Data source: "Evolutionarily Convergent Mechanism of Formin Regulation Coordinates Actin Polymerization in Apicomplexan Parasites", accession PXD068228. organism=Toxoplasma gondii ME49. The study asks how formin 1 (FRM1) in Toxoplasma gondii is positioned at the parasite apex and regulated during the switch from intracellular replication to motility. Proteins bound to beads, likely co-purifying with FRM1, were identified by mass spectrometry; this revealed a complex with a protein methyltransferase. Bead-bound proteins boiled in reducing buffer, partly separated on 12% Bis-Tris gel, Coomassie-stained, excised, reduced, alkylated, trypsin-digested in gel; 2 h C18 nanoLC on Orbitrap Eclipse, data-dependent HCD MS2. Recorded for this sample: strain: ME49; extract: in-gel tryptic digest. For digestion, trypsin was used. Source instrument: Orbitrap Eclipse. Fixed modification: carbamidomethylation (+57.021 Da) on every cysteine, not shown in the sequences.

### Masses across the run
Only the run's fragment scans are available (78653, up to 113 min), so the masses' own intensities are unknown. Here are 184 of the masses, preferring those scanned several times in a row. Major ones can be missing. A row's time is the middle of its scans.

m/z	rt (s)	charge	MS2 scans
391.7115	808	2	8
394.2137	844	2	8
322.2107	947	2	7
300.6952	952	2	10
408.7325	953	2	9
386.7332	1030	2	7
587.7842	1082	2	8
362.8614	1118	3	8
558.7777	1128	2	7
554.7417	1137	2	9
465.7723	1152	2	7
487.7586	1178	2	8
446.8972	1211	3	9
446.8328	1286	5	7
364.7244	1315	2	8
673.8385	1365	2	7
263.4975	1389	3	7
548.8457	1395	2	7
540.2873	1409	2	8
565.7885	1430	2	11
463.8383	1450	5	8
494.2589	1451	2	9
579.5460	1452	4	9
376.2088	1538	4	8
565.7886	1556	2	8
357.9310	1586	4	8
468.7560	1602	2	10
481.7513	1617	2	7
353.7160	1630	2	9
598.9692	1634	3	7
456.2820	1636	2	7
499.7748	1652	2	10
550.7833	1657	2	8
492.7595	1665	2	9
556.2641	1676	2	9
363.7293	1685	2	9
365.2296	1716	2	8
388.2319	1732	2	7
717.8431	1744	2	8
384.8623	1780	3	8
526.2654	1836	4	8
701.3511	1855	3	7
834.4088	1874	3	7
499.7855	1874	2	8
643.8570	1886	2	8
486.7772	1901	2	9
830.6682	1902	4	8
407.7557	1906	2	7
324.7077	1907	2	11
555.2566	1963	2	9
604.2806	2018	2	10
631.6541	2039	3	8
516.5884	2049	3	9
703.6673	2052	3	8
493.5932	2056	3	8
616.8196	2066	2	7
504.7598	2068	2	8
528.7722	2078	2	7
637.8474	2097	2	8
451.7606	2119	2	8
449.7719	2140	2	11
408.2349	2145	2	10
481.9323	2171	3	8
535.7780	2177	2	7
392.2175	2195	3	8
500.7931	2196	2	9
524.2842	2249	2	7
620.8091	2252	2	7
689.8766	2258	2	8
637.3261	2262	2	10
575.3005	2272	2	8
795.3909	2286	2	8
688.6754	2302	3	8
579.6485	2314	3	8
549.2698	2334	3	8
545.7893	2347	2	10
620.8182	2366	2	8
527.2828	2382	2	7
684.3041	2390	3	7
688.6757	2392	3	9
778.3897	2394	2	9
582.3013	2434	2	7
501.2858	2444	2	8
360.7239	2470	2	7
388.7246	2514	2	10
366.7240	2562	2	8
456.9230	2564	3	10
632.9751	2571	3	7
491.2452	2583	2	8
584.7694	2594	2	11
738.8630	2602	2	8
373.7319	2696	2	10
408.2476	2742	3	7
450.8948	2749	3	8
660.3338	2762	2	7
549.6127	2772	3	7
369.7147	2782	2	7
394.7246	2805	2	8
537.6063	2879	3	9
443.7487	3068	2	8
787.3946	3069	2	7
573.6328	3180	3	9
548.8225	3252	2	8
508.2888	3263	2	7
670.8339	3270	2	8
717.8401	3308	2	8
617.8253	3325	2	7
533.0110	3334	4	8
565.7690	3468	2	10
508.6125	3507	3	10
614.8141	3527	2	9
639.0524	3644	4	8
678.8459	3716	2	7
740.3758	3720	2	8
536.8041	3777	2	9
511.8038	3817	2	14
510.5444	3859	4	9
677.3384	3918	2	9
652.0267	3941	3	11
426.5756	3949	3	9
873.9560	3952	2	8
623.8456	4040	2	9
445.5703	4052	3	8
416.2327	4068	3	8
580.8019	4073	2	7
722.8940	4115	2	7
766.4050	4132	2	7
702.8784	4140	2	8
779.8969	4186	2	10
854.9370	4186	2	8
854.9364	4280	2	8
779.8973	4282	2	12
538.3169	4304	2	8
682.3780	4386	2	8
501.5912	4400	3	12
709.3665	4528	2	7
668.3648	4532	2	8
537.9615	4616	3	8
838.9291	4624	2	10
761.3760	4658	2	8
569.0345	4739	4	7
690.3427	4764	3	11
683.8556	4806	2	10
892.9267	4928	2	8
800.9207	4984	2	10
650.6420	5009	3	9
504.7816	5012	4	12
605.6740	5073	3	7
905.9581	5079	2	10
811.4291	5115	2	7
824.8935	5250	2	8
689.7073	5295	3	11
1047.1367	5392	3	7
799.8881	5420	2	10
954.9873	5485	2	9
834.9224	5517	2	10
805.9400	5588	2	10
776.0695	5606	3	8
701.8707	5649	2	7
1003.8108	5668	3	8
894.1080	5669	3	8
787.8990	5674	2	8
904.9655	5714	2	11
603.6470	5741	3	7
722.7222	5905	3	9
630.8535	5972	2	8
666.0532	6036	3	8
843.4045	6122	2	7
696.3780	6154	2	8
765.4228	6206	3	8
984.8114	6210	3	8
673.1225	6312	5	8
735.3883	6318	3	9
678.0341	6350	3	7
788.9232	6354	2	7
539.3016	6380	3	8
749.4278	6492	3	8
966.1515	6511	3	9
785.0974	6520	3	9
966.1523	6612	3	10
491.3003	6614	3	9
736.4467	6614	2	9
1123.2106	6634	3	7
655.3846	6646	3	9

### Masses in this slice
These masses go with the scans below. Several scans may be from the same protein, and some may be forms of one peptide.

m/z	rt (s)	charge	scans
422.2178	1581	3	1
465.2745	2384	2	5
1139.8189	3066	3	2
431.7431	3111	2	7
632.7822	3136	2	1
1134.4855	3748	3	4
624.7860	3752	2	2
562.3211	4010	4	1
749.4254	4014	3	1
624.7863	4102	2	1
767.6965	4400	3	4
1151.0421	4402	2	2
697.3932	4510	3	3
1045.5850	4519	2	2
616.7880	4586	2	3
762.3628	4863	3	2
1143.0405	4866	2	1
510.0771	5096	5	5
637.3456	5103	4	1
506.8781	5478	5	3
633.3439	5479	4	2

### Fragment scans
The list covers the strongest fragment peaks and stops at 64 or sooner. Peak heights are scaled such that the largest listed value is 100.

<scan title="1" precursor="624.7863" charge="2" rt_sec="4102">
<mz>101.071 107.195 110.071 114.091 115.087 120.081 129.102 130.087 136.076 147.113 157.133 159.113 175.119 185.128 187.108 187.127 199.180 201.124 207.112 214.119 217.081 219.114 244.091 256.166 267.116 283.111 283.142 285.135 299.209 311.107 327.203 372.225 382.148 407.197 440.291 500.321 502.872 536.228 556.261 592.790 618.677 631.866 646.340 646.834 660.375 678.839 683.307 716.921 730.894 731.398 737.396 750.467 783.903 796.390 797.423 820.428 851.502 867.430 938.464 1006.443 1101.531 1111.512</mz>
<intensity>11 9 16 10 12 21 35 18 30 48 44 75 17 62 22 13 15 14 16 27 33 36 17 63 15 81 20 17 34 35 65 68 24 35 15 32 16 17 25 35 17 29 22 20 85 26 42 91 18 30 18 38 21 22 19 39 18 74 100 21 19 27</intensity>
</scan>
Peptide call: M(+15.99)YAALFEMEK
Conf.: secure, 99%
Other candidates: none found
Source protein: Rhoptry metalloprotease toxolysin TLN1 (TLN1, S8G9G0)
Matched peaks:
938.464: y8
283.111: a2
867.430: y7
256.166: AAL internal
147.113: y1
683.307: y5
407.197: y3
592.790: parent-CH4SO^2+
129.102: y1-H2O
311.107: b2
136.076: Imm-Y
382.148: b3
796.390: y6
120.081: Imm-F
1101.531: y9
130.087: y1-NH3

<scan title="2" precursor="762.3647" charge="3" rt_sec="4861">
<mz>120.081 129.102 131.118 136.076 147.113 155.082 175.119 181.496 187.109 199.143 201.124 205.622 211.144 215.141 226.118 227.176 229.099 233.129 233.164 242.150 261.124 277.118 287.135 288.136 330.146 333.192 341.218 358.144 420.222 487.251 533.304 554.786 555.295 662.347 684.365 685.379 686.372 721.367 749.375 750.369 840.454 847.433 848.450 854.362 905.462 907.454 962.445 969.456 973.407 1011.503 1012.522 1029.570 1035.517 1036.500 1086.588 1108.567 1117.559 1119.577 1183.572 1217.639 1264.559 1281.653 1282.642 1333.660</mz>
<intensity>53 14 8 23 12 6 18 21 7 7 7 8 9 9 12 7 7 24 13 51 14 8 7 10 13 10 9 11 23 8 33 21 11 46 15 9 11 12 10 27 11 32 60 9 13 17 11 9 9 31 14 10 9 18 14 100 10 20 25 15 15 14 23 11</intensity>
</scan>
Peptide call: ASFPMESTTGPAPYSVELSTGR
Conf.: probable, 90%
Other candidates: none found
Source protein: Rhoptry metalloprotease toxolysin TLN1 (TLN1, S8G9G0)
Matched peaks:
1108.567: y10
848.450: y8
120.081: Imm-F
662.347: y6
533.304: y5
1011.503: y9
136.076: Imm-Y
420.222: y4
554.786: y10^2+
175.119: y1
226.118: GPA internal
1333.660: y13
358.144: PME internal
288.136: b3-H2O
333.192: y3

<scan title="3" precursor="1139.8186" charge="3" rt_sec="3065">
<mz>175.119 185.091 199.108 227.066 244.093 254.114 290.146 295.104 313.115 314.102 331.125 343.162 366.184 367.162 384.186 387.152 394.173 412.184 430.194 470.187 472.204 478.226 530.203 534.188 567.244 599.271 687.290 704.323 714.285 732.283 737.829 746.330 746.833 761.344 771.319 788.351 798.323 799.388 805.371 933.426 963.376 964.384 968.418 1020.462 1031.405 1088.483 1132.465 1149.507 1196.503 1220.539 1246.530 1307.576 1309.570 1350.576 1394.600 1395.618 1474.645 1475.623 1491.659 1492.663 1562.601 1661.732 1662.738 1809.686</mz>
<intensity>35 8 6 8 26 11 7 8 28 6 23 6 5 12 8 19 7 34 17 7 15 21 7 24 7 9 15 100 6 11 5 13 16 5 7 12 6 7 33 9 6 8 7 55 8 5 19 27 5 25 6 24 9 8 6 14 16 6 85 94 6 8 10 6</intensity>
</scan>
Peptide call: QDSVPSSDM(+15.99)PTSTETLSM(+15.99)PSSAESQTPESTDR
Conf.: secure, 99%
Other candidates: none found
Source protein: Rhoptry metalloprotease toxolysin TLN1 (TLN1, S8G9G0)
Matched peaks:
704.323: y6
1492.663: y14 M+1
1491.659: y14
1020.462: y9
175.119: y1
412.184: b4-H2O
805.371: y7
313.115: b3-H2O
1149.507: y10
244.093: b2
1220.539: y11
1307.576: y12
534.188: PSSDM(+15.99) internal
331.125: b3
478.226: y4
1132.465: y10-NH3
387.152: PSSD internal
430.194: b4
1474.645: y14-NH3
746.833: y14^2+ M+1
687.290: y6-NH3
472.204: PSSAE internal
746.330: y14^2+
788.351: y7-NH3
1662.738: y16-CH4SO M+1
933.426: y8
185.091: PS internal
227.066: b2-NH3
1661.732: y16-CH4SO
1350.576: y25-NH3^2+
290.146: y2
1394.600: y13
963.376: b9
798.323: b8-H2O
199.108: PT internal
314.102: b3-NH3
343.162: PSSA internal

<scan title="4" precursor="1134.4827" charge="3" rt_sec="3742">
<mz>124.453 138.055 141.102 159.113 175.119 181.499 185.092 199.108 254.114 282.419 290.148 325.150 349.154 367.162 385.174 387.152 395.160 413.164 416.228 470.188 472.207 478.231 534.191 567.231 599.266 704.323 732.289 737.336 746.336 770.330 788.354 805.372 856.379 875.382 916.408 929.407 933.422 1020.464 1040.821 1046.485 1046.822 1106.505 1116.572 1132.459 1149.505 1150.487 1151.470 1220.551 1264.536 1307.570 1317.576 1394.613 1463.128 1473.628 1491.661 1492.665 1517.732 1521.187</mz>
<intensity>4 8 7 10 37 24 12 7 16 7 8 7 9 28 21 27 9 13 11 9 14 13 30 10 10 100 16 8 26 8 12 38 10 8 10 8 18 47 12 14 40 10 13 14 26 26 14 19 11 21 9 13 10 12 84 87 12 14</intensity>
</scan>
Against scan 3, this peptide measures about 16.01 Da lighter. Recurring here: that scan's y8, y9, y10, y11, y12, y13, y14 and y14^2+.
Peptide call: QDSVPSSDM(+15.99)PTSTETLSMPSSAESQTPESTDR
Conf.: uncertain, 50%
Other candidates: QDSVPSSDMPTSTETLSM(+15.99)PSSAESQTPESTDR, outside chance, 35%
Source protein: Rhoptry metalloprotease toxolysin TLN1 (TLN1, S8G9G0)
Matched peaks under the best match:
704.323: y6
1492.665: y14 M+1
1491.661: y14
1020.464: y9
805.372: y7
175.119: y1
534.191: PSSDM(+15.99) internal
387.152: PSSD internal
1149.505: y10
746.336: y14^2+
1307.570: y12
1220.551: y11
933.422: y8
472.207: PSSAE internal
478.231: y4
413.164: b4-NH3
1394.613: y13
185.092: PS internal
1473.628: y14-H2O
788.354: y7-NH3
916.408: y8-NH3
290.148: y2
737.336: y14-H2O^2+
199.108: PT internal

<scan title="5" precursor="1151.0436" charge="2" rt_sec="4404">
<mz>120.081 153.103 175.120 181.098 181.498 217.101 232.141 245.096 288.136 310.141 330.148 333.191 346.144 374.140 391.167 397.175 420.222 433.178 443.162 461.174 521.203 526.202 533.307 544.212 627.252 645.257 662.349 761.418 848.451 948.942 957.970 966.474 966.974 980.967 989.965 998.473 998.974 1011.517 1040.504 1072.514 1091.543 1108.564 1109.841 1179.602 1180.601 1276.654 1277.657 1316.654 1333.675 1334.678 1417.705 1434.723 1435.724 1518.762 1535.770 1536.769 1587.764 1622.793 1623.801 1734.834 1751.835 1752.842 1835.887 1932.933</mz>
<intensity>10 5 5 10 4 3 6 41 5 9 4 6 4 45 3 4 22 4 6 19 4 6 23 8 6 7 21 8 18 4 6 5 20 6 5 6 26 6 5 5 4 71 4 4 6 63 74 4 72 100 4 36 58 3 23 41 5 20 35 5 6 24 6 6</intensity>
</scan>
Relative to scan 2, this peptide measures about 16.00 Da heavier. Recurring here: scan 2's y3, y4, y5, y6, y8, y9, y10 and y13.
Peptide call: ASFPM(+15.99)ESTTGPAPYSVELSTGR
Conf.: secure, 99%
Other candidates: none found
Source protein: Rhoptry metalloprotease toxolysin TLN1 (TLN1, S8G9G0)
Matched peaks:
1334.678: y13 M+1
1277.657: y12 M+1
1333.675: y13
1108.564: y10
1276.654: y12
1435.724: y14 M+1
374.140: PM(+15.99)E internal
1536.769: y15 M+1
245.096: PM(+15.99) internal
1434.723: y14
1623.801: y16 M+1
1535.770: y15
533.307: y5
420.222: y4
662.349: y6
1622.793: y16
461.174: PM(+15.99)ES internal
848.451: y8
120.081: Imm-F
761.418: y7
1751.835: y17
1011.517: y9
998.473: y19^2+
232.141: y2
333.191: y3
1734.834: y17-NH3
175.120: y1
288.136: b3-H2O
989.965: y19-NH3^2+
966.474: y19-CH4SO^2+
1091.543: y10-NH3
1316.654: y13-NH3
1417.705: y14-NH3
1179.602: y11
1518.762: y15-NH3
217.101: PM(+15.99)-CO internal

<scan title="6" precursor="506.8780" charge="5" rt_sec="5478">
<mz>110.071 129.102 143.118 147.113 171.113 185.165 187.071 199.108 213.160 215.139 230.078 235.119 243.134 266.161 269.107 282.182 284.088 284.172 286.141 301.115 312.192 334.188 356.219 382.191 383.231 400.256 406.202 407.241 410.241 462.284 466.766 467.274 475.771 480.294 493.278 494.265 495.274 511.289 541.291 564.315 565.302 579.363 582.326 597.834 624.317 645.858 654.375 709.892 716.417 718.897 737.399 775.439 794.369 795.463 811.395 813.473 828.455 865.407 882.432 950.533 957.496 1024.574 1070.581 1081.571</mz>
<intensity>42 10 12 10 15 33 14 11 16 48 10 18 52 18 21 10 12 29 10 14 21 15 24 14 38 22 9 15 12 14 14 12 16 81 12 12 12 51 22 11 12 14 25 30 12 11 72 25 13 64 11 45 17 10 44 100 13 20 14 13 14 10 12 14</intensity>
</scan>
Peptide call: TPLAQANDAVLELIMHPHVPVHK
Conf.: secure, 98%
Other candidates: none found
Source protein: Rhoptry metalloprotease toxolysin TLN1 (TLN1, S8G9G0)
Matched peaks:
813.473: y7
480.294: y4
654.375: y11^2+
718.897: y12^2+
243.134: LE internal
511.289: b5
215.139: LE-CO internal
775.439: y13^2+
811.395: b8
110.071: Imm-H
383.231: b4
185.165: VL-CO internal
597.834: y10^2+
284.172: y2
709.892: y12-H2O^2+
582.326: b6
356.219: LEL internal
541.291: y9^2+
269.107: MH internal
312.192: b3
865.407: b9-NH3
235.119: HP internal
266.161: y2-H2O
794.369: b8-NH3
213.160: VL internal
475.771: y8^2+
334.188: PHV internal
407.241: y7^2+
171.113: a2
1081.571: y9
301.115: AND internal
462.284: y4-H2O
579.363: y5
882.432: b9
187.071: DA internal
382.191: IMH internal
950.533: y8
716.417: y6
493.278: b5-H2O
495.274: LIMH internal
494.265: b5-NH3
410.241: PLAQ internal
565.302: b6-NH3
645.858: y11-NH3^2+
564.315: b6-H2O
199.108: b2
147.113: y1
230.078: ND internal
282.182: PLA internal
129.102: y1-H2O
286.141: DAV internal

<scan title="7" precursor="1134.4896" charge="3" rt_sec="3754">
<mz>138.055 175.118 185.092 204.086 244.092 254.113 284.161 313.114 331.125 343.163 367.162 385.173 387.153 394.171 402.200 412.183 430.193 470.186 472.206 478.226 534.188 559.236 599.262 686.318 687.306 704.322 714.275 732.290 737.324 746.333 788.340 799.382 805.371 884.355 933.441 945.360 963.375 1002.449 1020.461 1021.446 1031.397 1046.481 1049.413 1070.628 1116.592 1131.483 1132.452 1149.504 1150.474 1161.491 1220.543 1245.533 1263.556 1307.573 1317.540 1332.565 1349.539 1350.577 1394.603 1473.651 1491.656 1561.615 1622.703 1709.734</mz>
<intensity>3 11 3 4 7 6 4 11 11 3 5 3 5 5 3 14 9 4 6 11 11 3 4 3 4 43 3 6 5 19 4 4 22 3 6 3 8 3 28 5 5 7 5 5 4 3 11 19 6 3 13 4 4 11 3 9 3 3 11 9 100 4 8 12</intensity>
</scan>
Against scan 3, the neutral mass is about 15.99 Da lighter. The peaks in common include scan 3's y7, y9, y10, y11, y12, y13, y14 and y14^2+.
Peptide call: QDSVPSSDM(+15.99)PTSTETLSMPSSAESQTPESTDR
Conf.: secure, 98%
Other candidates: none found
Source protein: Rhoptry metalloprotease toxolysin TLN1 (TLN1, S8G9G0)
Matched peaks:
1491.656: y14
704.322: y6
1020.461: y9
805.371: y7
746.333: y14^2+
1149.504: y10
412.183: b4-H2O
1220.543: y11
1709.734: y16
1307.573: y12
478.226: y4
313.114: b3-H2O
534.188: PSSDM(+15.99) internal
331.125: b3
175.118: y1
1394.603: y13
430.193: b4
1473.651: y14-H2O
963.375: b9
1622.703: y15
244.092: b2
472.206: PSSAE internal
387.153: PSSD internal
737.324: y14-H2O^2+
284.161: SVP internal
788.340: y7-NH3
1002.449: y9-H2O
402.200: a4
945.360: b9-H2O
1131.483: y10-H2O
686.318: y6-H2O
185.092: PS internal
343.163: PSSA internal
559.236: PSSAES internal

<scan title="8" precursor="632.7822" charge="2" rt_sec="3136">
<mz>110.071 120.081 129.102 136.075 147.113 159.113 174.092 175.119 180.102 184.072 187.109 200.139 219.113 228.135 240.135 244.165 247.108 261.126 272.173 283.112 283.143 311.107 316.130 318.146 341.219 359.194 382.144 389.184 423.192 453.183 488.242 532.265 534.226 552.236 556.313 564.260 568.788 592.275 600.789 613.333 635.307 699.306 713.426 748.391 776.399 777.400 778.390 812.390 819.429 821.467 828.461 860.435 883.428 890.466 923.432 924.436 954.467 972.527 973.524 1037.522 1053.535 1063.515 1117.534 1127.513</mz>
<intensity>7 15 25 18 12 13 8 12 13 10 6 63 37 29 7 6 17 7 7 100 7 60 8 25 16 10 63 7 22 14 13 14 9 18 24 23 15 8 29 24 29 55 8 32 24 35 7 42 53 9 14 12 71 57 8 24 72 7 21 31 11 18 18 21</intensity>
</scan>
Relative to scan 1, this peptide measures about 15.99 Da heavier. Shared peaks include that scan's b2, b3 and y1. Moved by the same mass: that scan's y3 to 423.192, y5 to 699.306, y6 to 812.390, y7 to 883.428, y8 to 954.467.
Peptide call: M(+15.99)YAALFEM(+15.99)EK
Conf.: secure, 99%
Other candidates: none found
Source protein: Rhoptry metalloprotease toxolysin TLN1 (TLN1, S8G9G0)
Matched peaks:
283.112: a2
954.467: y8
883.428: y7
382.144: b3
311.107: b2
890.466: y8-CH4SO
699.306: y5
819.429: y7-CH4SO
812.390: y6
748.391: y6-CH4SO
600.789: parent-CH4SO^2+
635.307: y5-CH4SO
318.146: b3-CH4SO
129.102: y1-H2O
423.192: y3
552.236: y4
136.075: Imm-Y
1117.534: y9
247.108: b2-CH4SO
120.081: Imm-F
453.183: b4
147.113: y1
1053.535: y9-CH4SO
359.194: y3-CH4SO
534.226: y4-H2O
389.184: b4-CH4SO

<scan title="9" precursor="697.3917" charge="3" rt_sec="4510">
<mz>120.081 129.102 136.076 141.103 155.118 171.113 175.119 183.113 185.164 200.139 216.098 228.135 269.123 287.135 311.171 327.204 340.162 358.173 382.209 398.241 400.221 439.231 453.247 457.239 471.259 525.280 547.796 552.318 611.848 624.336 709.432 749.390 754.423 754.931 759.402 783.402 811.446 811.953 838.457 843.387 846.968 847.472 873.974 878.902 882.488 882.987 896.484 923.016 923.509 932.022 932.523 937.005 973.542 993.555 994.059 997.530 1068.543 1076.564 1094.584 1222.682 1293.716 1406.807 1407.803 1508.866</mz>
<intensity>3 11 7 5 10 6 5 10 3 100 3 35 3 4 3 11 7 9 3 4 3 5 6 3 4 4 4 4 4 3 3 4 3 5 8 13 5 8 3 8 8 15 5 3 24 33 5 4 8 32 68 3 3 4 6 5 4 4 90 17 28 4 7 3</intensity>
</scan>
Peptide call: NIVAANTIAKPTISSFSSLR
Conf.: secure, 99%
Other candidates: none found
Source protein: Rhoptry metalloprotease toxolysin TLN1 (TLN1, S8G9G0)
Matched peaks:
200.139: a2
1094.584: y10
932.523: y18^2+ M+1
228.135: b2
882.987: y17^2+ M+1
932.022: y18^2+
1293.716: y12
882.488: y17^2+
1222.682: y11
847.472: y16^2+ M+1
783.402: y7
327.204: b3
358.173: AANT internal
846.968: y16^2+
811.953: y15^2+ M+1
923.509: y18-NH3^2+
1407.803: y13 M+1
171.113: VA internal
175.119: y1
811.446: y15^2+
873.974: y17-NH3^2+
997.530: y9
896.484: y8
754.931: y14^2+ M+1
923.016: y18-H2O^2+
611.848: y11^2+
287.135: ANT internal
1406.807: y13
547.796: y10^2+
398.241: b4
838.457: y16-NH3^2+
754.423: y14^2+
216.098: NT internal
400.221: ANTI internal
120.081: Imm-F
269.123: ANT-H2O internal

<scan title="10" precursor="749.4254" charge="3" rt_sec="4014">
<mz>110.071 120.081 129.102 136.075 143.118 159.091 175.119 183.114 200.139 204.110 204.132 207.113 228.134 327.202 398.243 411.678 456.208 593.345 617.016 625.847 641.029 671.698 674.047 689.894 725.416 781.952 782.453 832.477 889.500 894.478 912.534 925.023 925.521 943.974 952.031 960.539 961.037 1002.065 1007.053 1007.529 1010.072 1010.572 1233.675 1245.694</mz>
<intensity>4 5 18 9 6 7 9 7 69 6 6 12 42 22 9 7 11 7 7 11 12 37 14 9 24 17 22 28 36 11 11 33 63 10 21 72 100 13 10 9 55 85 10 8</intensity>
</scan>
Against scan 9, this peptide measures about 156.10 Da heavier. The peaks in common include scan 9's b2, b3, b4 and y1. Shifted by that mass, divided by the ion's charge: that scan's y10^2+ to 625.847 (y11^2+ here), y11^2+ to 689.894 (y12^2+ here), y14^2+ to 832.477 (y15^2+ here), y15^2+ to 889.500 (y16^2+ here), y16^2+ to 925.023 (y17^2+ here).
Peptide call: NIVAANTIAKPTISSFSSLRR
Conf.: secure, 99%
Other candidates: none found
Source protein: Rhoptry metalloprotease toxolysin TLN1 (TLN1, S8G9G0)
Matched peaks:
961.037: y18^2+ M+1
1010.572: y19^2+ M+1
960.539: y18^2+
200.139: a2
925.521: y17^2+ M+1
1010.072: y19^2+
228.134: b2
889.500: y16^2+
925.023: y17^2+
832.477: y15^2+
725.416: y13^2+
782.453: y14^2+ M+1
327.202: b3
952.031: y18-NH3^2+
781.952: y14^2+
625.847: y11^2+
175.119: y1
689.894: y12^2+
398.243: b4
120.081: Imm-F

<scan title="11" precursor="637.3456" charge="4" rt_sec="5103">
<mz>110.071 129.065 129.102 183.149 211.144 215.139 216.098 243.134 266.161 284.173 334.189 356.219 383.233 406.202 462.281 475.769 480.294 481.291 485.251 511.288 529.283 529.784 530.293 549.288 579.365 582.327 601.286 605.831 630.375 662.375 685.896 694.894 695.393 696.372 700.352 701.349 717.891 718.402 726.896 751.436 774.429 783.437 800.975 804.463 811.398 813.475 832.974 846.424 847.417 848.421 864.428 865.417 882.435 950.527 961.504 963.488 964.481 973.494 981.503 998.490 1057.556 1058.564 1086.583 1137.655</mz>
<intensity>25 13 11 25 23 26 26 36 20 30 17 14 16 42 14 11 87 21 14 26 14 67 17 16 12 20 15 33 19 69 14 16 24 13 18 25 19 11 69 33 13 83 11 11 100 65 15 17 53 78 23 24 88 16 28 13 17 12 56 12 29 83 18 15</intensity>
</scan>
Compared with scan 6, the neutral mass is about 16.00 Da heavier. Shared peaks include scan 6's b8, b9, y2, y4, y5, y7, y8 and y8^2+. Shifted by that mass, divided by the ion's charge: scan 6's y9^2+ to 549.288, y10^2+ to 605.831, y11^2+ to 662.375, y12^2+ to 726.896, y13^2+ to 783.437.
Peptide call: TPLAQANDAVLELIM(+15.99)HPHVPVHK
Conf.: probable, 95%
Other candidates: none found
Source protein: Rhoptry metalloprotease toxolysin TLN1 (TLN1, S8G9G0)
Matched peaks:
811.398: b8
882.435: b9
480.294: y4
783.437: y13^2+
726.896: y12^2+
662.375: y11^2+
813.475: y7
981.503: b10
243.134: LE internal
751.436: y13-CH4SO^2+
605.831: y10^2+
284.173: y2
215.139: LE-CO internal
511.288: b5
110.071: Imm-H
183.149: PL-CO internal
865.417: b9-NH3
695.393: y12-CH4SO^2+ M+1
864.428: b9-H2O
211.144: PL internal
582.327: b6
266.161: y2-H2O
717.891: y12-H2O^2+
630.375: y11-CH4SO^2+
964.481: b10-NH3
334.189: PHV internal
950.527: y8
694.894: y12-CH4SO^2+
549.288: y9^2+
383.233: b4
832.974: y14^2+
356.219: LEL internal
462.281: y4-H2O
696.372: b7
774.429: y13-H2O^2+
963.488: b10-H2O
579.365: y5
129.102: y1-H2O
800.975: y14-CH4SO^2+
475.769: y8^2+

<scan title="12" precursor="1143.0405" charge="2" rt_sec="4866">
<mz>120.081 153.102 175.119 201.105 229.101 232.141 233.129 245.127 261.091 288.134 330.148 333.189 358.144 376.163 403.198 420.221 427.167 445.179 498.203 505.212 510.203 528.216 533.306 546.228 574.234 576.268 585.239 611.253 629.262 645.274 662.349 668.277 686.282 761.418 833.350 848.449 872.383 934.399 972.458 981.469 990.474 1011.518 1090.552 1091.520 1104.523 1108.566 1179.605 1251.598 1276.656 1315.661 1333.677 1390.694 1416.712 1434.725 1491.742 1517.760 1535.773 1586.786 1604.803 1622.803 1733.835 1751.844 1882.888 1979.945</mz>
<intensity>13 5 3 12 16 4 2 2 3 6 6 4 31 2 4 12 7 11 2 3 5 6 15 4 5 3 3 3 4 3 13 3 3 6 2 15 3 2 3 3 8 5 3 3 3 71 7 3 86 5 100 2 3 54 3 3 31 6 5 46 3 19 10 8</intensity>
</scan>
Same neutral mass as scan 2, at another charge and at about the same time. The peaks in common include scan 2's y3, y4, y5, y6, y8, y9, y10 and y13.
Peptide call: ASFPMESTTGPAPYSVELSTGR
Conf.: secure, 99%
Other candidates: none found
Source protein: Rhoptry metalloprotease toxolysin TLN1 (TLN1, S8G9G0)
Matched peaks:
1333.677: y13
1276.656: y12
1108.566: y10
1434.725: y14
1622.803: y16
358.144: PME internal
1535.773: y15
1751.844: y17
229.101: PM internal
533.306: y5
848.449: y8
120.081: Imm-F
662.349: y6
420.221: y4
201.105: PM-CO internal
445.179: PMES internal
1882.888: y18
990.474: y19^2+
1979.945: y19
1179.605: y11
761.418: y7
288.134: b3-H2O
1604.803: y16-H2O
1011.518: y9
1315.661: y13-H2O
546.228: PMEST internal
333.189: y3
403.198: b4
232.141: y2
1733.835: y17-H2O
175.119: y1
981.469: y19-H2O^2+
505.212: FPME internal
645.274: b6-H2O
261.091: ME internal
1517.760: y15-H2O
1090.552: y10-H2O
1416.712: y14-H2O
576.268: PYSVE internal
833.350: b8-H2O
934.399: b9-H2O
245.127: FP internal

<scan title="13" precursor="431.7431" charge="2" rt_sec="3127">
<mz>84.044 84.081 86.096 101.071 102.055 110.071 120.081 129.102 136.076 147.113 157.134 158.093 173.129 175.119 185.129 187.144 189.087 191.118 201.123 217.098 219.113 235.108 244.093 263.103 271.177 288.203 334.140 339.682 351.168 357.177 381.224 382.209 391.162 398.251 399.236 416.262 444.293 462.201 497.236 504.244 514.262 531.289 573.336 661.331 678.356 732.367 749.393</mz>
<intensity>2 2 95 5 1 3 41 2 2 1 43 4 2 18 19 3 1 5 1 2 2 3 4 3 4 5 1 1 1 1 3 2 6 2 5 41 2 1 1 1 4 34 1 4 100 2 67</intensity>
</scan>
Peptide call: LAFDQLR
Conf.: secure, 99%
Other candidates: none found
Source protein: Rhoptry metalloprotease toxolysin TLN1 (TLN1, S8G9G0)
Matched peaks:
678.356: y5
86.096: Imm-L/I
749.393: y6
157.134: a2
416.262: y3
120.081: Imm-F
531.289: y4
185.129: b2
175.119: y1
391.162: FDQ internal
399.236: y3-NH3
191.118: AF-CO internal
288.203: y2
101.071: Imm-Q
244.093: DQ internal
514.262: y4-NH3
271.177: y2-NH3
158.093: y1-NH3
661.331: y5-NH3
263.103: FD internal
235.108: FD-CO internal
219.113: AF internal
84.044: Imm-Q-NH3
398.251: y3-H2O
732.367: y6-NH3
462.201: AFDQ internal
357.177: DQL internal
339.682: y5^2+
504.244: FDQL internal
334.140: AFD internal

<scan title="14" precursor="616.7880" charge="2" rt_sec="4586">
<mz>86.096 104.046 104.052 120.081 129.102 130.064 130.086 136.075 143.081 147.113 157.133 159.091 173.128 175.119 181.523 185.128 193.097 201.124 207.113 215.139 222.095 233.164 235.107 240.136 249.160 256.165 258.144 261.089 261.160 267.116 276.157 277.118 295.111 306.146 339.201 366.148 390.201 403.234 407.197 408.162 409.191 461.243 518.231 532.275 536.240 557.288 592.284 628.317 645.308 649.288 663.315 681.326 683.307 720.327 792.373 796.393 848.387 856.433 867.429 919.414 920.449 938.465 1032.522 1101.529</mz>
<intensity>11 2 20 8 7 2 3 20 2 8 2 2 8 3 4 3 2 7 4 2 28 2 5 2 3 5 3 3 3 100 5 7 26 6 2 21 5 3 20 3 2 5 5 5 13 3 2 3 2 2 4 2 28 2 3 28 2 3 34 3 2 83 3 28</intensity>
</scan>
Relative to scan 1, this peptide measures about 16.00 Da lighter. Recurring here: that scan's y1, y3, y5, y6, y7, y8 and y9. Shifted by that mass: that scan's b2 to 295.111, b3 to 366.148.
Peptide call: MYAALFEMEK
Conf.: secure, 99%
Other candidates: none found
Source protein: Rhoptry metalloprotease toxolysin TLN1 (TLN1, S8G9G0)
Matched peaks:
267.116: a2
938.465: y8
867.429: y7
796.393: y6
683.307: y5
1101.529: y9
295.111: b2
366.148: b3
407.197: y3
104.052: Imm-M
136.075: Imm-Y
536.240: y4
86.096: Imm-L/I
147.113: y1
120.081: Imm-F
129.102: y1-H2O
277.118: FE internal
306.146: YAA internal
390.201: LFE internal
461.243: ALFE internal
256.165: AAL internal
518.231: y4-H2O
276.157: y2
235.107: YA internal
207.113: YA-CO internal
130.086: y1-NH3
185.128: AL internal
258.144: y2-H2O
261.160: LF internal
408.162: FEM internal
261.089: EM internal
403.234: AALF internal
920.449: y8-H2O
233.164: LF-CO internal
157.133: AL-CO internal
143.081: AA internal

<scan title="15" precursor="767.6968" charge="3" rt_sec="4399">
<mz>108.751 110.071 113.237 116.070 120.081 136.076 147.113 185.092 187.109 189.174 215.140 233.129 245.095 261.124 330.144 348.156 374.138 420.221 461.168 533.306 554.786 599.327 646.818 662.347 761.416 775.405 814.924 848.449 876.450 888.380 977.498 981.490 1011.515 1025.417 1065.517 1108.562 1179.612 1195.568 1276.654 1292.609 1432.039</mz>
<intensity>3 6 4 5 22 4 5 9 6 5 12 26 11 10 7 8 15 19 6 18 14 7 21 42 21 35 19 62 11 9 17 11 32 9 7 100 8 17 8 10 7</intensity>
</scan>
The same neutral mass as scan 5, in a different charge state and at about the same time. Shared peaks include that scan's y5, y6, y7, y8, y9, y10, y11 and y12.
Peptide call: ASFPM(+15.99)ESTTGPAPYSVELSTGR
Conf.: probable, 90%
Other candidates: none found
Source protein: Rhoptry metalloprotease toxolysin TLN1 (TLN1, S8G9G0)
Matched peaks:
1108.562: y10
848.449: y8
662.347: y6
1011.515: y9
233.129: PY-CO internal
120.081: Imm-F
761.416: y7
420.221: y4
533.306: y5
374.138: PM(+15.99)E internal
554.786: y10^2+
245.095: PM(+15.99) internal
261.124: PY internal
1025.417: b10
1179.612: y11
348.156: PYS internal
1276.654: y12
330.144: PYS-H2O internal
461.168: PM(+15.99)ES internal
187.109: SV internal
136.076: Imm-Y
Another precursor seems to contribute: ELPSMTTPMALSEK (2+, m/z 767.88): y1 147.113, y7 775.405, y8 876.450, y9 977.498, y11 1195.568

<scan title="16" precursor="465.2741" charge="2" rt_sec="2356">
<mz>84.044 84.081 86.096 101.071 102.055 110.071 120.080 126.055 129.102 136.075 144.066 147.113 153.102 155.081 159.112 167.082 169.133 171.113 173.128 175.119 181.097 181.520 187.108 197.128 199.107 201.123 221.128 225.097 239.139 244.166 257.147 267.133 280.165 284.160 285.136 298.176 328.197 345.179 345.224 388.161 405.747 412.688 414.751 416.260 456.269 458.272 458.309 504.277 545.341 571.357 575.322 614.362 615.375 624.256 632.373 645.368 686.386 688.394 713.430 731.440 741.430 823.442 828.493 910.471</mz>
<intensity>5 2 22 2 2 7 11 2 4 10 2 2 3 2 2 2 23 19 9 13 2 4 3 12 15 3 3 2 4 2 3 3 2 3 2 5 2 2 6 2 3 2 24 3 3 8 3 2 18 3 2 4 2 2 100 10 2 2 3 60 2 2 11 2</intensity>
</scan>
Peptide call: TPVSSLGIR
Conf.: secure, 99%
Other candidates: none found
Source protein: Rhoptry metalloprotease toxolysin TLN1 (TLN1, S8G9G0)
Matched peaks:
632.373: y6
731.440: y7
414.751: y8^2+
169.133: PV-CO internal
86.096: Imm-L/I
171.113: a2
545.341: y5
199.107: b2
175.119: y1
197.128: PV internal
828.493: y8
345.224: y3
298.176: b3
614.362: y6-H2O
284.160: PVS internal
405.747: y8-H2O^2+
458.309: y4
456.269: parent-H2O^2+
713.430: y7-H2O
187.108: VS internal
280.165: b3-H2O
345.179: SSLG internal
159.112: VS-CO internal
181.097: b2-H2O
328.197: y3-NH3
Another precursor seems to contribute: SLFHSHDIPSVR (3+, m/z 465.58): b2 201.123, y4 458.272, y5 571.357, y6 686.386, y7 823.442, y8 910.471

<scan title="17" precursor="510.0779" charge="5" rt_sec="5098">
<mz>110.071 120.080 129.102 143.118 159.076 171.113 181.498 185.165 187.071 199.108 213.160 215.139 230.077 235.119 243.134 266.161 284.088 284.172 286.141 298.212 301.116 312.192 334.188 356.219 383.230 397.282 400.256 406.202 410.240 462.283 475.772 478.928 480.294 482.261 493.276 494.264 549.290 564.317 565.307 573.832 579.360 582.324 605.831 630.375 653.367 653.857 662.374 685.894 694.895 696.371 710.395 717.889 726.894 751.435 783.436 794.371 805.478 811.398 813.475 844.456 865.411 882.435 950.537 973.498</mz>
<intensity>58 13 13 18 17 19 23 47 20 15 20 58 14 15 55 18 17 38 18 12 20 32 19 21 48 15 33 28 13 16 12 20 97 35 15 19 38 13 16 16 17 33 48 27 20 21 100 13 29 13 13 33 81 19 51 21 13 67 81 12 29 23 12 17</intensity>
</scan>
The same neutral mass as scan 11, in a different charge state and at about the same time. Shared peaks include scan 11's y7, y8, y8^2+, y9^2+, y10^2+, y11^2+, y12^2+ and y13^2+.
Peptide call: TPLAQANDAVLELIM(+15.99)HPHVPVHK
Conf.: secure, 98%
Other candidates: none found
Source protein: Rhoptry metalloprotease toxolysin TLN1 (TLN1, S8G9G0)
Matched peaks:
662.374: y11^2+
480.294: y4
726.894: y12^2+
813.475: y7
811.398: b8
215.139: LE-CO internal
110.071: Imm-H
243.134: LE internal
783.436: y13^2+
605.831: y10^2+
383.230: b4
185.165: VL-CO internal
549.290: y9^2+
284.172: y2
717.889: y12-H2O^2+
582.324: b6
312.192: b3
865.411: b9-NH3
694.895: y12-CH4SO^2+
630.375: y11-CH4SO^2+
882.435: b9
356.219: LEL internal
653.857: y11-NH3^2+
794.371: b8-NH3
213.160: VL internal
301.116: AND internal
187.071: DA internal
494.264: b5-NH3
751.435: y13-CH4SO^2+
171.113: a2
334.188: PHV internal
286.141: DAV internal
266.161: y2-H2O
579.360: y5
159.076: DA-CO internal
462.283: y4-H2O
573.832: y10-CH4SO^2+
199.108: b2
493.276: b5-H2O
235.119: HP internal
230.077: ND internal
696.371: b7
129.102: y1-H2O
410.240: PLAQ internal
564.317: b6-H2O
475.772: y8^2+
950.537: y8

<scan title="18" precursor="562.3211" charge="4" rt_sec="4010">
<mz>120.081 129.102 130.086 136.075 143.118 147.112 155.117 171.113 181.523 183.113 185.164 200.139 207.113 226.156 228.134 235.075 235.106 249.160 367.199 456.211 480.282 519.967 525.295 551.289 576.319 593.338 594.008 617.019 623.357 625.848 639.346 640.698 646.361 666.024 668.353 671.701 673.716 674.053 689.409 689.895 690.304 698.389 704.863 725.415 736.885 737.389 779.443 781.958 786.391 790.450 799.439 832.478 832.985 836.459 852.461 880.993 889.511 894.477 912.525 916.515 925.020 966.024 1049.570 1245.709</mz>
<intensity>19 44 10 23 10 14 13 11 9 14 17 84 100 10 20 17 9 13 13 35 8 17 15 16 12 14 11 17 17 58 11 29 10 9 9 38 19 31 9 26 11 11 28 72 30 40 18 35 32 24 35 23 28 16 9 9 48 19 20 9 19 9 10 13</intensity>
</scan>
The same neutral mass as scan 10, in a different charge state and at about the same time. Shared peaks include scan 10's b2, y11^2+, y12^2+, y13^2+, y14^2+, y15^2+, y16^2+ and y17^2+.
Peptide call: NIVAANTIAKPTISSFSSLRR
Conf.: secure, 99%
Other candidates: none found
Source protein: Rhoptry metalloprotease toxolysin TLN1 (TLN1, S8G9G0)
Matched peaks:
200.139: a2
725.415: y13^2+
625.848: y11^2+
889.511: y16^2+
781.958: y14^2+
674.053: y19^3+ M+1
640.698: y18^3+
832.985: y15^2+ M+1
689.895: y12^2+
832.478: y15^2+
228.134: b2
120.081: Imm-F
673.716: y19^3+
925.020: y17^2+
779.443: b8-H2O
617.019: y17^3+
593.338: y16^3+
880.993: y16-NH3^2+
916.515: y17-NH3^2+
852.461: y7

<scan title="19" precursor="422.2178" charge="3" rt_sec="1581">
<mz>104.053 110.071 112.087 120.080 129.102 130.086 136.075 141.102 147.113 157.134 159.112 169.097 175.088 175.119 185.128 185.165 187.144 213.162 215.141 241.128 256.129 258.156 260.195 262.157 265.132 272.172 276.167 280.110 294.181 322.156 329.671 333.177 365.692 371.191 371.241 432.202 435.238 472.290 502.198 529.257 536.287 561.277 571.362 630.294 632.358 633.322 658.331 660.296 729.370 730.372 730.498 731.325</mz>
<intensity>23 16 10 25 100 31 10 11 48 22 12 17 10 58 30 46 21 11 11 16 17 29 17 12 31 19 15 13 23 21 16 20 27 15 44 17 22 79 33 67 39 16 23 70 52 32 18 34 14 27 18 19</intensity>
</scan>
Peptide call: KPASMDVTLM(+15.99)R
Conf.: secure, 99%
Other candidates: none found
Source protein: Rhoptry metalloprotease toxolysin TLN1 (TLN1, S8G9G0)
Matched peaks:
472.290: y4-CH4SO
630.294: b6
175.119: y1
371.241: y3-CH4SO
536.287: y4
258.156: y2-CH4SO
104.053: Imm-M
571.362: y5-CH4SO
435.238: y3
322.156: y2
729.370: b7
112.087: Imm-R-NH3

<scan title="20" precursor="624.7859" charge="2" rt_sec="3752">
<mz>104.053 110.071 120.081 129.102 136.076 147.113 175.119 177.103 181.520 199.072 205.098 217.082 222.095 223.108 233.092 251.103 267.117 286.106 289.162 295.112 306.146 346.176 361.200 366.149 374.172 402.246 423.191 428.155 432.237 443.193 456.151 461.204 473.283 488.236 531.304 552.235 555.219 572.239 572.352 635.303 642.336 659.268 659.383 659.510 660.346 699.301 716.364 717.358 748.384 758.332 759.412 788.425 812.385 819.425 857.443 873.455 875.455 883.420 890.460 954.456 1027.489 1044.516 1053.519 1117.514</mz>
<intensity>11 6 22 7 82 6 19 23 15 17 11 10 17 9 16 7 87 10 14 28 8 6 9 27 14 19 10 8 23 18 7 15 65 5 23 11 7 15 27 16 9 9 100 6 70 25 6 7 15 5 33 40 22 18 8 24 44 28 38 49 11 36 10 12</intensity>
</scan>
Compared with scan 8, the neutral mass is about 15.99 Da lighter. Shared peaks include scan 8's y1, y3, y4, y5, y6, y7, y8 and y9. Moved by the same mass: that scan's b2 to 295.112, b3 to 366.149.
Peptide call: MYAALFEM(+15.99)EK
Conf.: secure, 99%
Other candidates: none found
Source protein: Rhoptry metalloprotease toxolysin TLN1 (TLN1, S8G9G0)
Matched peaks:
267.117: a2
136.076: Imm-Y
954.456: y8
890.460: y8-CH4SO
295.112: b2
883.420: y7
366.149: b3
699.301: y5
812.385: y6
120.081: Imm-F
819.425: y7-CH4SO
635.303: y5-CH4SO
748.384: y6-CH4SO
1117.514: y9
104.053: Imm-M
552.235: y4
423.191: y3
1053.519: y9-CH4SO
306.146: YAA internal
129.102: y1-H2O
147.113: y1
488.236: y4-CH4SO
Another precursor seems to contribute: GFGNNVEVAWR (2+, m/z 624.81): y1 175.119, b2 205.098, y2 361.200, y3 432.237, y4 531.304, y5 660.346, y6 759.412, y7 873.455, y9 1044.516

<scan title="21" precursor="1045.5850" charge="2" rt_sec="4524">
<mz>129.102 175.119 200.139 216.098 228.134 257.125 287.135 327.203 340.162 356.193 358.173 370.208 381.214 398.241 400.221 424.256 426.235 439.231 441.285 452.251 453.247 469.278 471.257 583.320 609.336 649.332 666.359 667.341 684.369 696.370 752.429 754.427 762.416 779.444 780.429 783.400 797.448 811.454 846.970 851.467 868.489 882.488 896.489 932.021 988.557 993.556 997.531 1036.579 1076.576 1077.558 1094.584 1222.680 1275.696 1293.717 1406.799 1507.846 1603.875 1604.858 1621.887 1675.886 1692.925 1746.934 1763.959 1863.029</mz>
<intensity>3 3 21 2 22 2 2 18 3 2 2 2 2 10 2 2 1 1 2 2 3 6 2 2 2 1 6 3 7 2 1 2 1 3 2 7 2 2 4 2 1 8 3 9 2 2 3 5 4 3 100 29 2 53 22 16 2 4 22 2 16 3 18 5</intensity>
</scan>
The same neutral mass as scan 9, at another charge and at about the same time. The peaks in common include that scan's y11, y12, y13, y14^2+, y15^2+, y16^2+, y17^2+ and y18^2+.
Peptide call: NIVAANTIAKPTISSFSSLR
Conf.: secure, 99%
Other candidates: none found
Source protein: Rhoptry metalloprotease toxolysin TLN1 (TLN1, S8G9G0)
Matched peaks:
1094.584: y10
1293.717: y12
1222.680: y11
1621.887: y15
228.134: b2
1406.799: y13
200.139: a2
327.203: b3
1763.959: y17
1507.846: y14
1692.925: y16
398.241: b4
932.021: y18^2+
882.488: y17^2+
684.369: b7
783.400: y7
666.359: b7-H2O
469.278: b5
1036.579: parent-H2O^2+
1863.029: y18
1076.576: y10-H2O
846.970: y16^2+
1604.858: y15-NH3
667.341: b7-NH3
175.119: y1
779.444: b8-H2O
997.531: y9
1746.934: y17-NH3
896.489: y8
1077.558: y10-NH3
780.429: b8-NH3
358.173: AANT internal
811.454: y15^2+
452.251: b5-NH3
356.193: VAAN internal
696.370: y6
583.320: b6
400.221: ANTI internal
287.135: ANT internal
1603.875: y15-H2O
216.098: NT internal
381.214: b4-NH3
851.467: b9-NH3
441.285: a5
1275.696: y12-H2O
609.336: y5
988.557: y19^2+
754.427: y14^2+
257.125: AAN internal
797.448: b8
868.489: b9

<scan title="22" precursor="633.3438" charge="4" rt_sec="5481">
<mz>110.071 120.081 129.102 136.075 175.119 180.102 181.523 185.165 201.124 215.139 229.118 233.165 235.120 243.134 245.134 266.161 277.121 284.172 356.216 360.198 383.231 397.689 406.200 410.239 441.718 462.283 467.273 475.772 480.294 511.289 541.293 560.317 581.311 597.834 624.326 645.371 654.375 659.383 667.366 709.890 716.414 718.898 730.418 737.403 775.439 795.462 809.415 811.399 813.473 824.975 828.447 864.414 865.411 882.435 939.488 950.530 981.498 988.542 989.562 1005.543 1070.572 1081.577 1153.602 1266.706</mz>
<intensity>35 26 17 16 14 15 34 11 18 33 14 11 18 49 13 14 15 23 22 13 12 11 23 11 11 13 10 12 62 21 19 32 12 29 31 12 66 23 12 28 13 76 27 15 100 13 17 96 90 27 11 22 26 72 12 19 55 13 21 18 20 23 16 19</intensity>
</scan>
Same neutral mass as scan 6, in a different charge state and at about the same time. The peaks in common include that scan's y8, y8^2+, y9, y9^2+, y10^2+, y11^2+, y12^2+ and y13^2+.
Peptide call: TPLAQANDAVLELIMHPHVPVHK
Conf.: probable, 95%
Other candidates: none found
Source protein: Rhoptry metalloprotease toxolysin TLN1 (TLN1, S8G9G0)
Matched peaks:
775.439: y13^2+
811.399: b8
813.473: y7
718.898: y12^2+
882.435: b9
654.375: y11^2+
480.294: y4
981.498: b10
243.134: LE internal
110.071: Imm-H
215.139: LE-CO internal
597.834: y10^2+
709.890: y12-H2O^2+
824.975: y14^2+
865.411: b9-NH3
284.172: y2
1081.577: y9
356.216: LEL internal
511.289: b5
950.530: y8
541.293: y9^2+
235.120: HP internal
129.102: y1-H2O
266.161: y2-H2O
245.134: IM internal
462.283: y4-H2O
475.772: y8^2+
383.231: b4
667.366: PHVPVH internal
410.239: PLAQ internal

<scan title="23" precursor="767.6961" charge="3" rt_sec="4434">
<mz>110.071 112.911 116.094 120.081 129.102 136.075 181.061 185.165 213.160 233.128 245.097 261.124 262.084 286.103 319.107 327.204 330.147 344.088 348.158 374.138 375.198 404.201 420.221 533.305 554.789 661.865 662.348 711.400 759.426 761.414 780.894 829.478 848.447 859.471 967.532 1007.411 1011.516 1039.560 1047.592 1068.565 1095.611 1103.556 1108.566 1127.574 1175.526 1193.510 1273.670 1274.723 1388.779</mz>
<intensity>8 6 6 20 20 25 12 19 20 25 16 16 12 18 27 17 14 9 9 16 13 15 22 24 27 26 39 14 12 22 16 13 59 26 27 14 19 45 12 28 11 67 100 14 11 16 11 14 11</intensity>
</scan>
The same precursor as scan 15. Shared peaks include that scan's y4, y5, y6, y7, y8, y9, y10 and y10^2+.
Peptide call: ASFPM(+15.99)ESTTGPAPYSVELSTGR
Conf.: probable, 90%
Other candidates: none found
Source protein: Rhoptry metalloprotease toxolysin TLN1 (TLN1, S8G9G0)
Matched peaks:
1108.566: y10
848.447: y8
662.348: y6
554.789: y10^2+
136.075: Imm-Y
533.305: y5
420.221: y4
761.414: y7
120.081: Imm-F
1011.516: y9
374.138: PM(+15.99)E internal
1193.510: b12
1007.411: b10-H2O
330.147: PYS-H2O internal
348.158: PYS internal

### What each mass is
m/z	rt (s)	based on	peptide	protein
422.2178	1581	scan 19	KPASMDVTLM(+15.99)R	TLN1
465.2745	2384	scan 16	TPVSSLGIR	TLN1
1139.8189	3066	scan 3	QDSVPSSDM(+15.99)PTSTETLSM(+15.99)PSSAESQTPESTDR	TLN1
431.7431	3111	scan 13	LAFDQLR	TLN1
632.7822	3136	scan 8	M(+15.99)YAALFEM(+15.99)EK	TLN1
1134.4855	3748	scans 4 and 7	QDSVPSSDM(+15.99)PTSTETLSMPSSAESQTPESTDR	TLN1
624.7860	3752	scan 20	MYAALFEM(+15.99)EK	TLN1
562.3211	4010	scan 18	NIVAANTIAKPTISSFSSLRR	TLN1
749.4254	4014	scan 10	NIVAANTIAKPTISSFSSLRR	TLN1
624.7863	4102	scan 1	M(+15.99)YAALFEMEK	TLN1
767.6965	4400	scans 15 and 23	ASFPM(+15.99)ESTTGPAPYSVELSTGR	TLN1
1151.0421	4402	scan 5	ASFPM(+15.99)ESTTGPAPYSVELSTGR	TLN1
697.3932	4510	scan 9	NIVAANTIAKPTISSFSSLR	TLN1
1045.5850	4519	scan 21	NIVAANTIAKPTISSFSSLR	TLN1
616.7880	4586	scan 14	MYAALFEMEK	TLN1
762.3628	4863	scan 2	ASFPMESTTGPAPYSVELSTGR	TLN1
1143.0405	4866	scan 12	ASFPMESTTGPAPYSVELSTGR	TLN1
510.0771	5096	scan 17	TPLAQANDAVLELIM(+15.99)HPHVPVHK	TLN1
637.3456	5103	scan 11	TPLAQANDAVLELIM(+15.99)HPHVPVHK	TLN1
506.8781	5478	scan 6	TPLAQANDAVLELIMHPHVPVHK	TLN1
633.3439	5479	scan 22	TPLAQANDAVLELIMHPHVPVHK	TLN1

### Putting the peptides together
- Scans 1, 2, 3, 4, 5, 6, 7, 8, 9, 10, 11, 12, 13, 14, 15, 16, 17, 18, 19, 20, 21, 22 and 23: 9 peptides of Rhoptry metalloprotease toxolysin TLN1 (TLN1, S8G9G0). These scans cover residues 788-807, 836-842, 853-885, 938-958 and 970-1023 of its 1645 residues.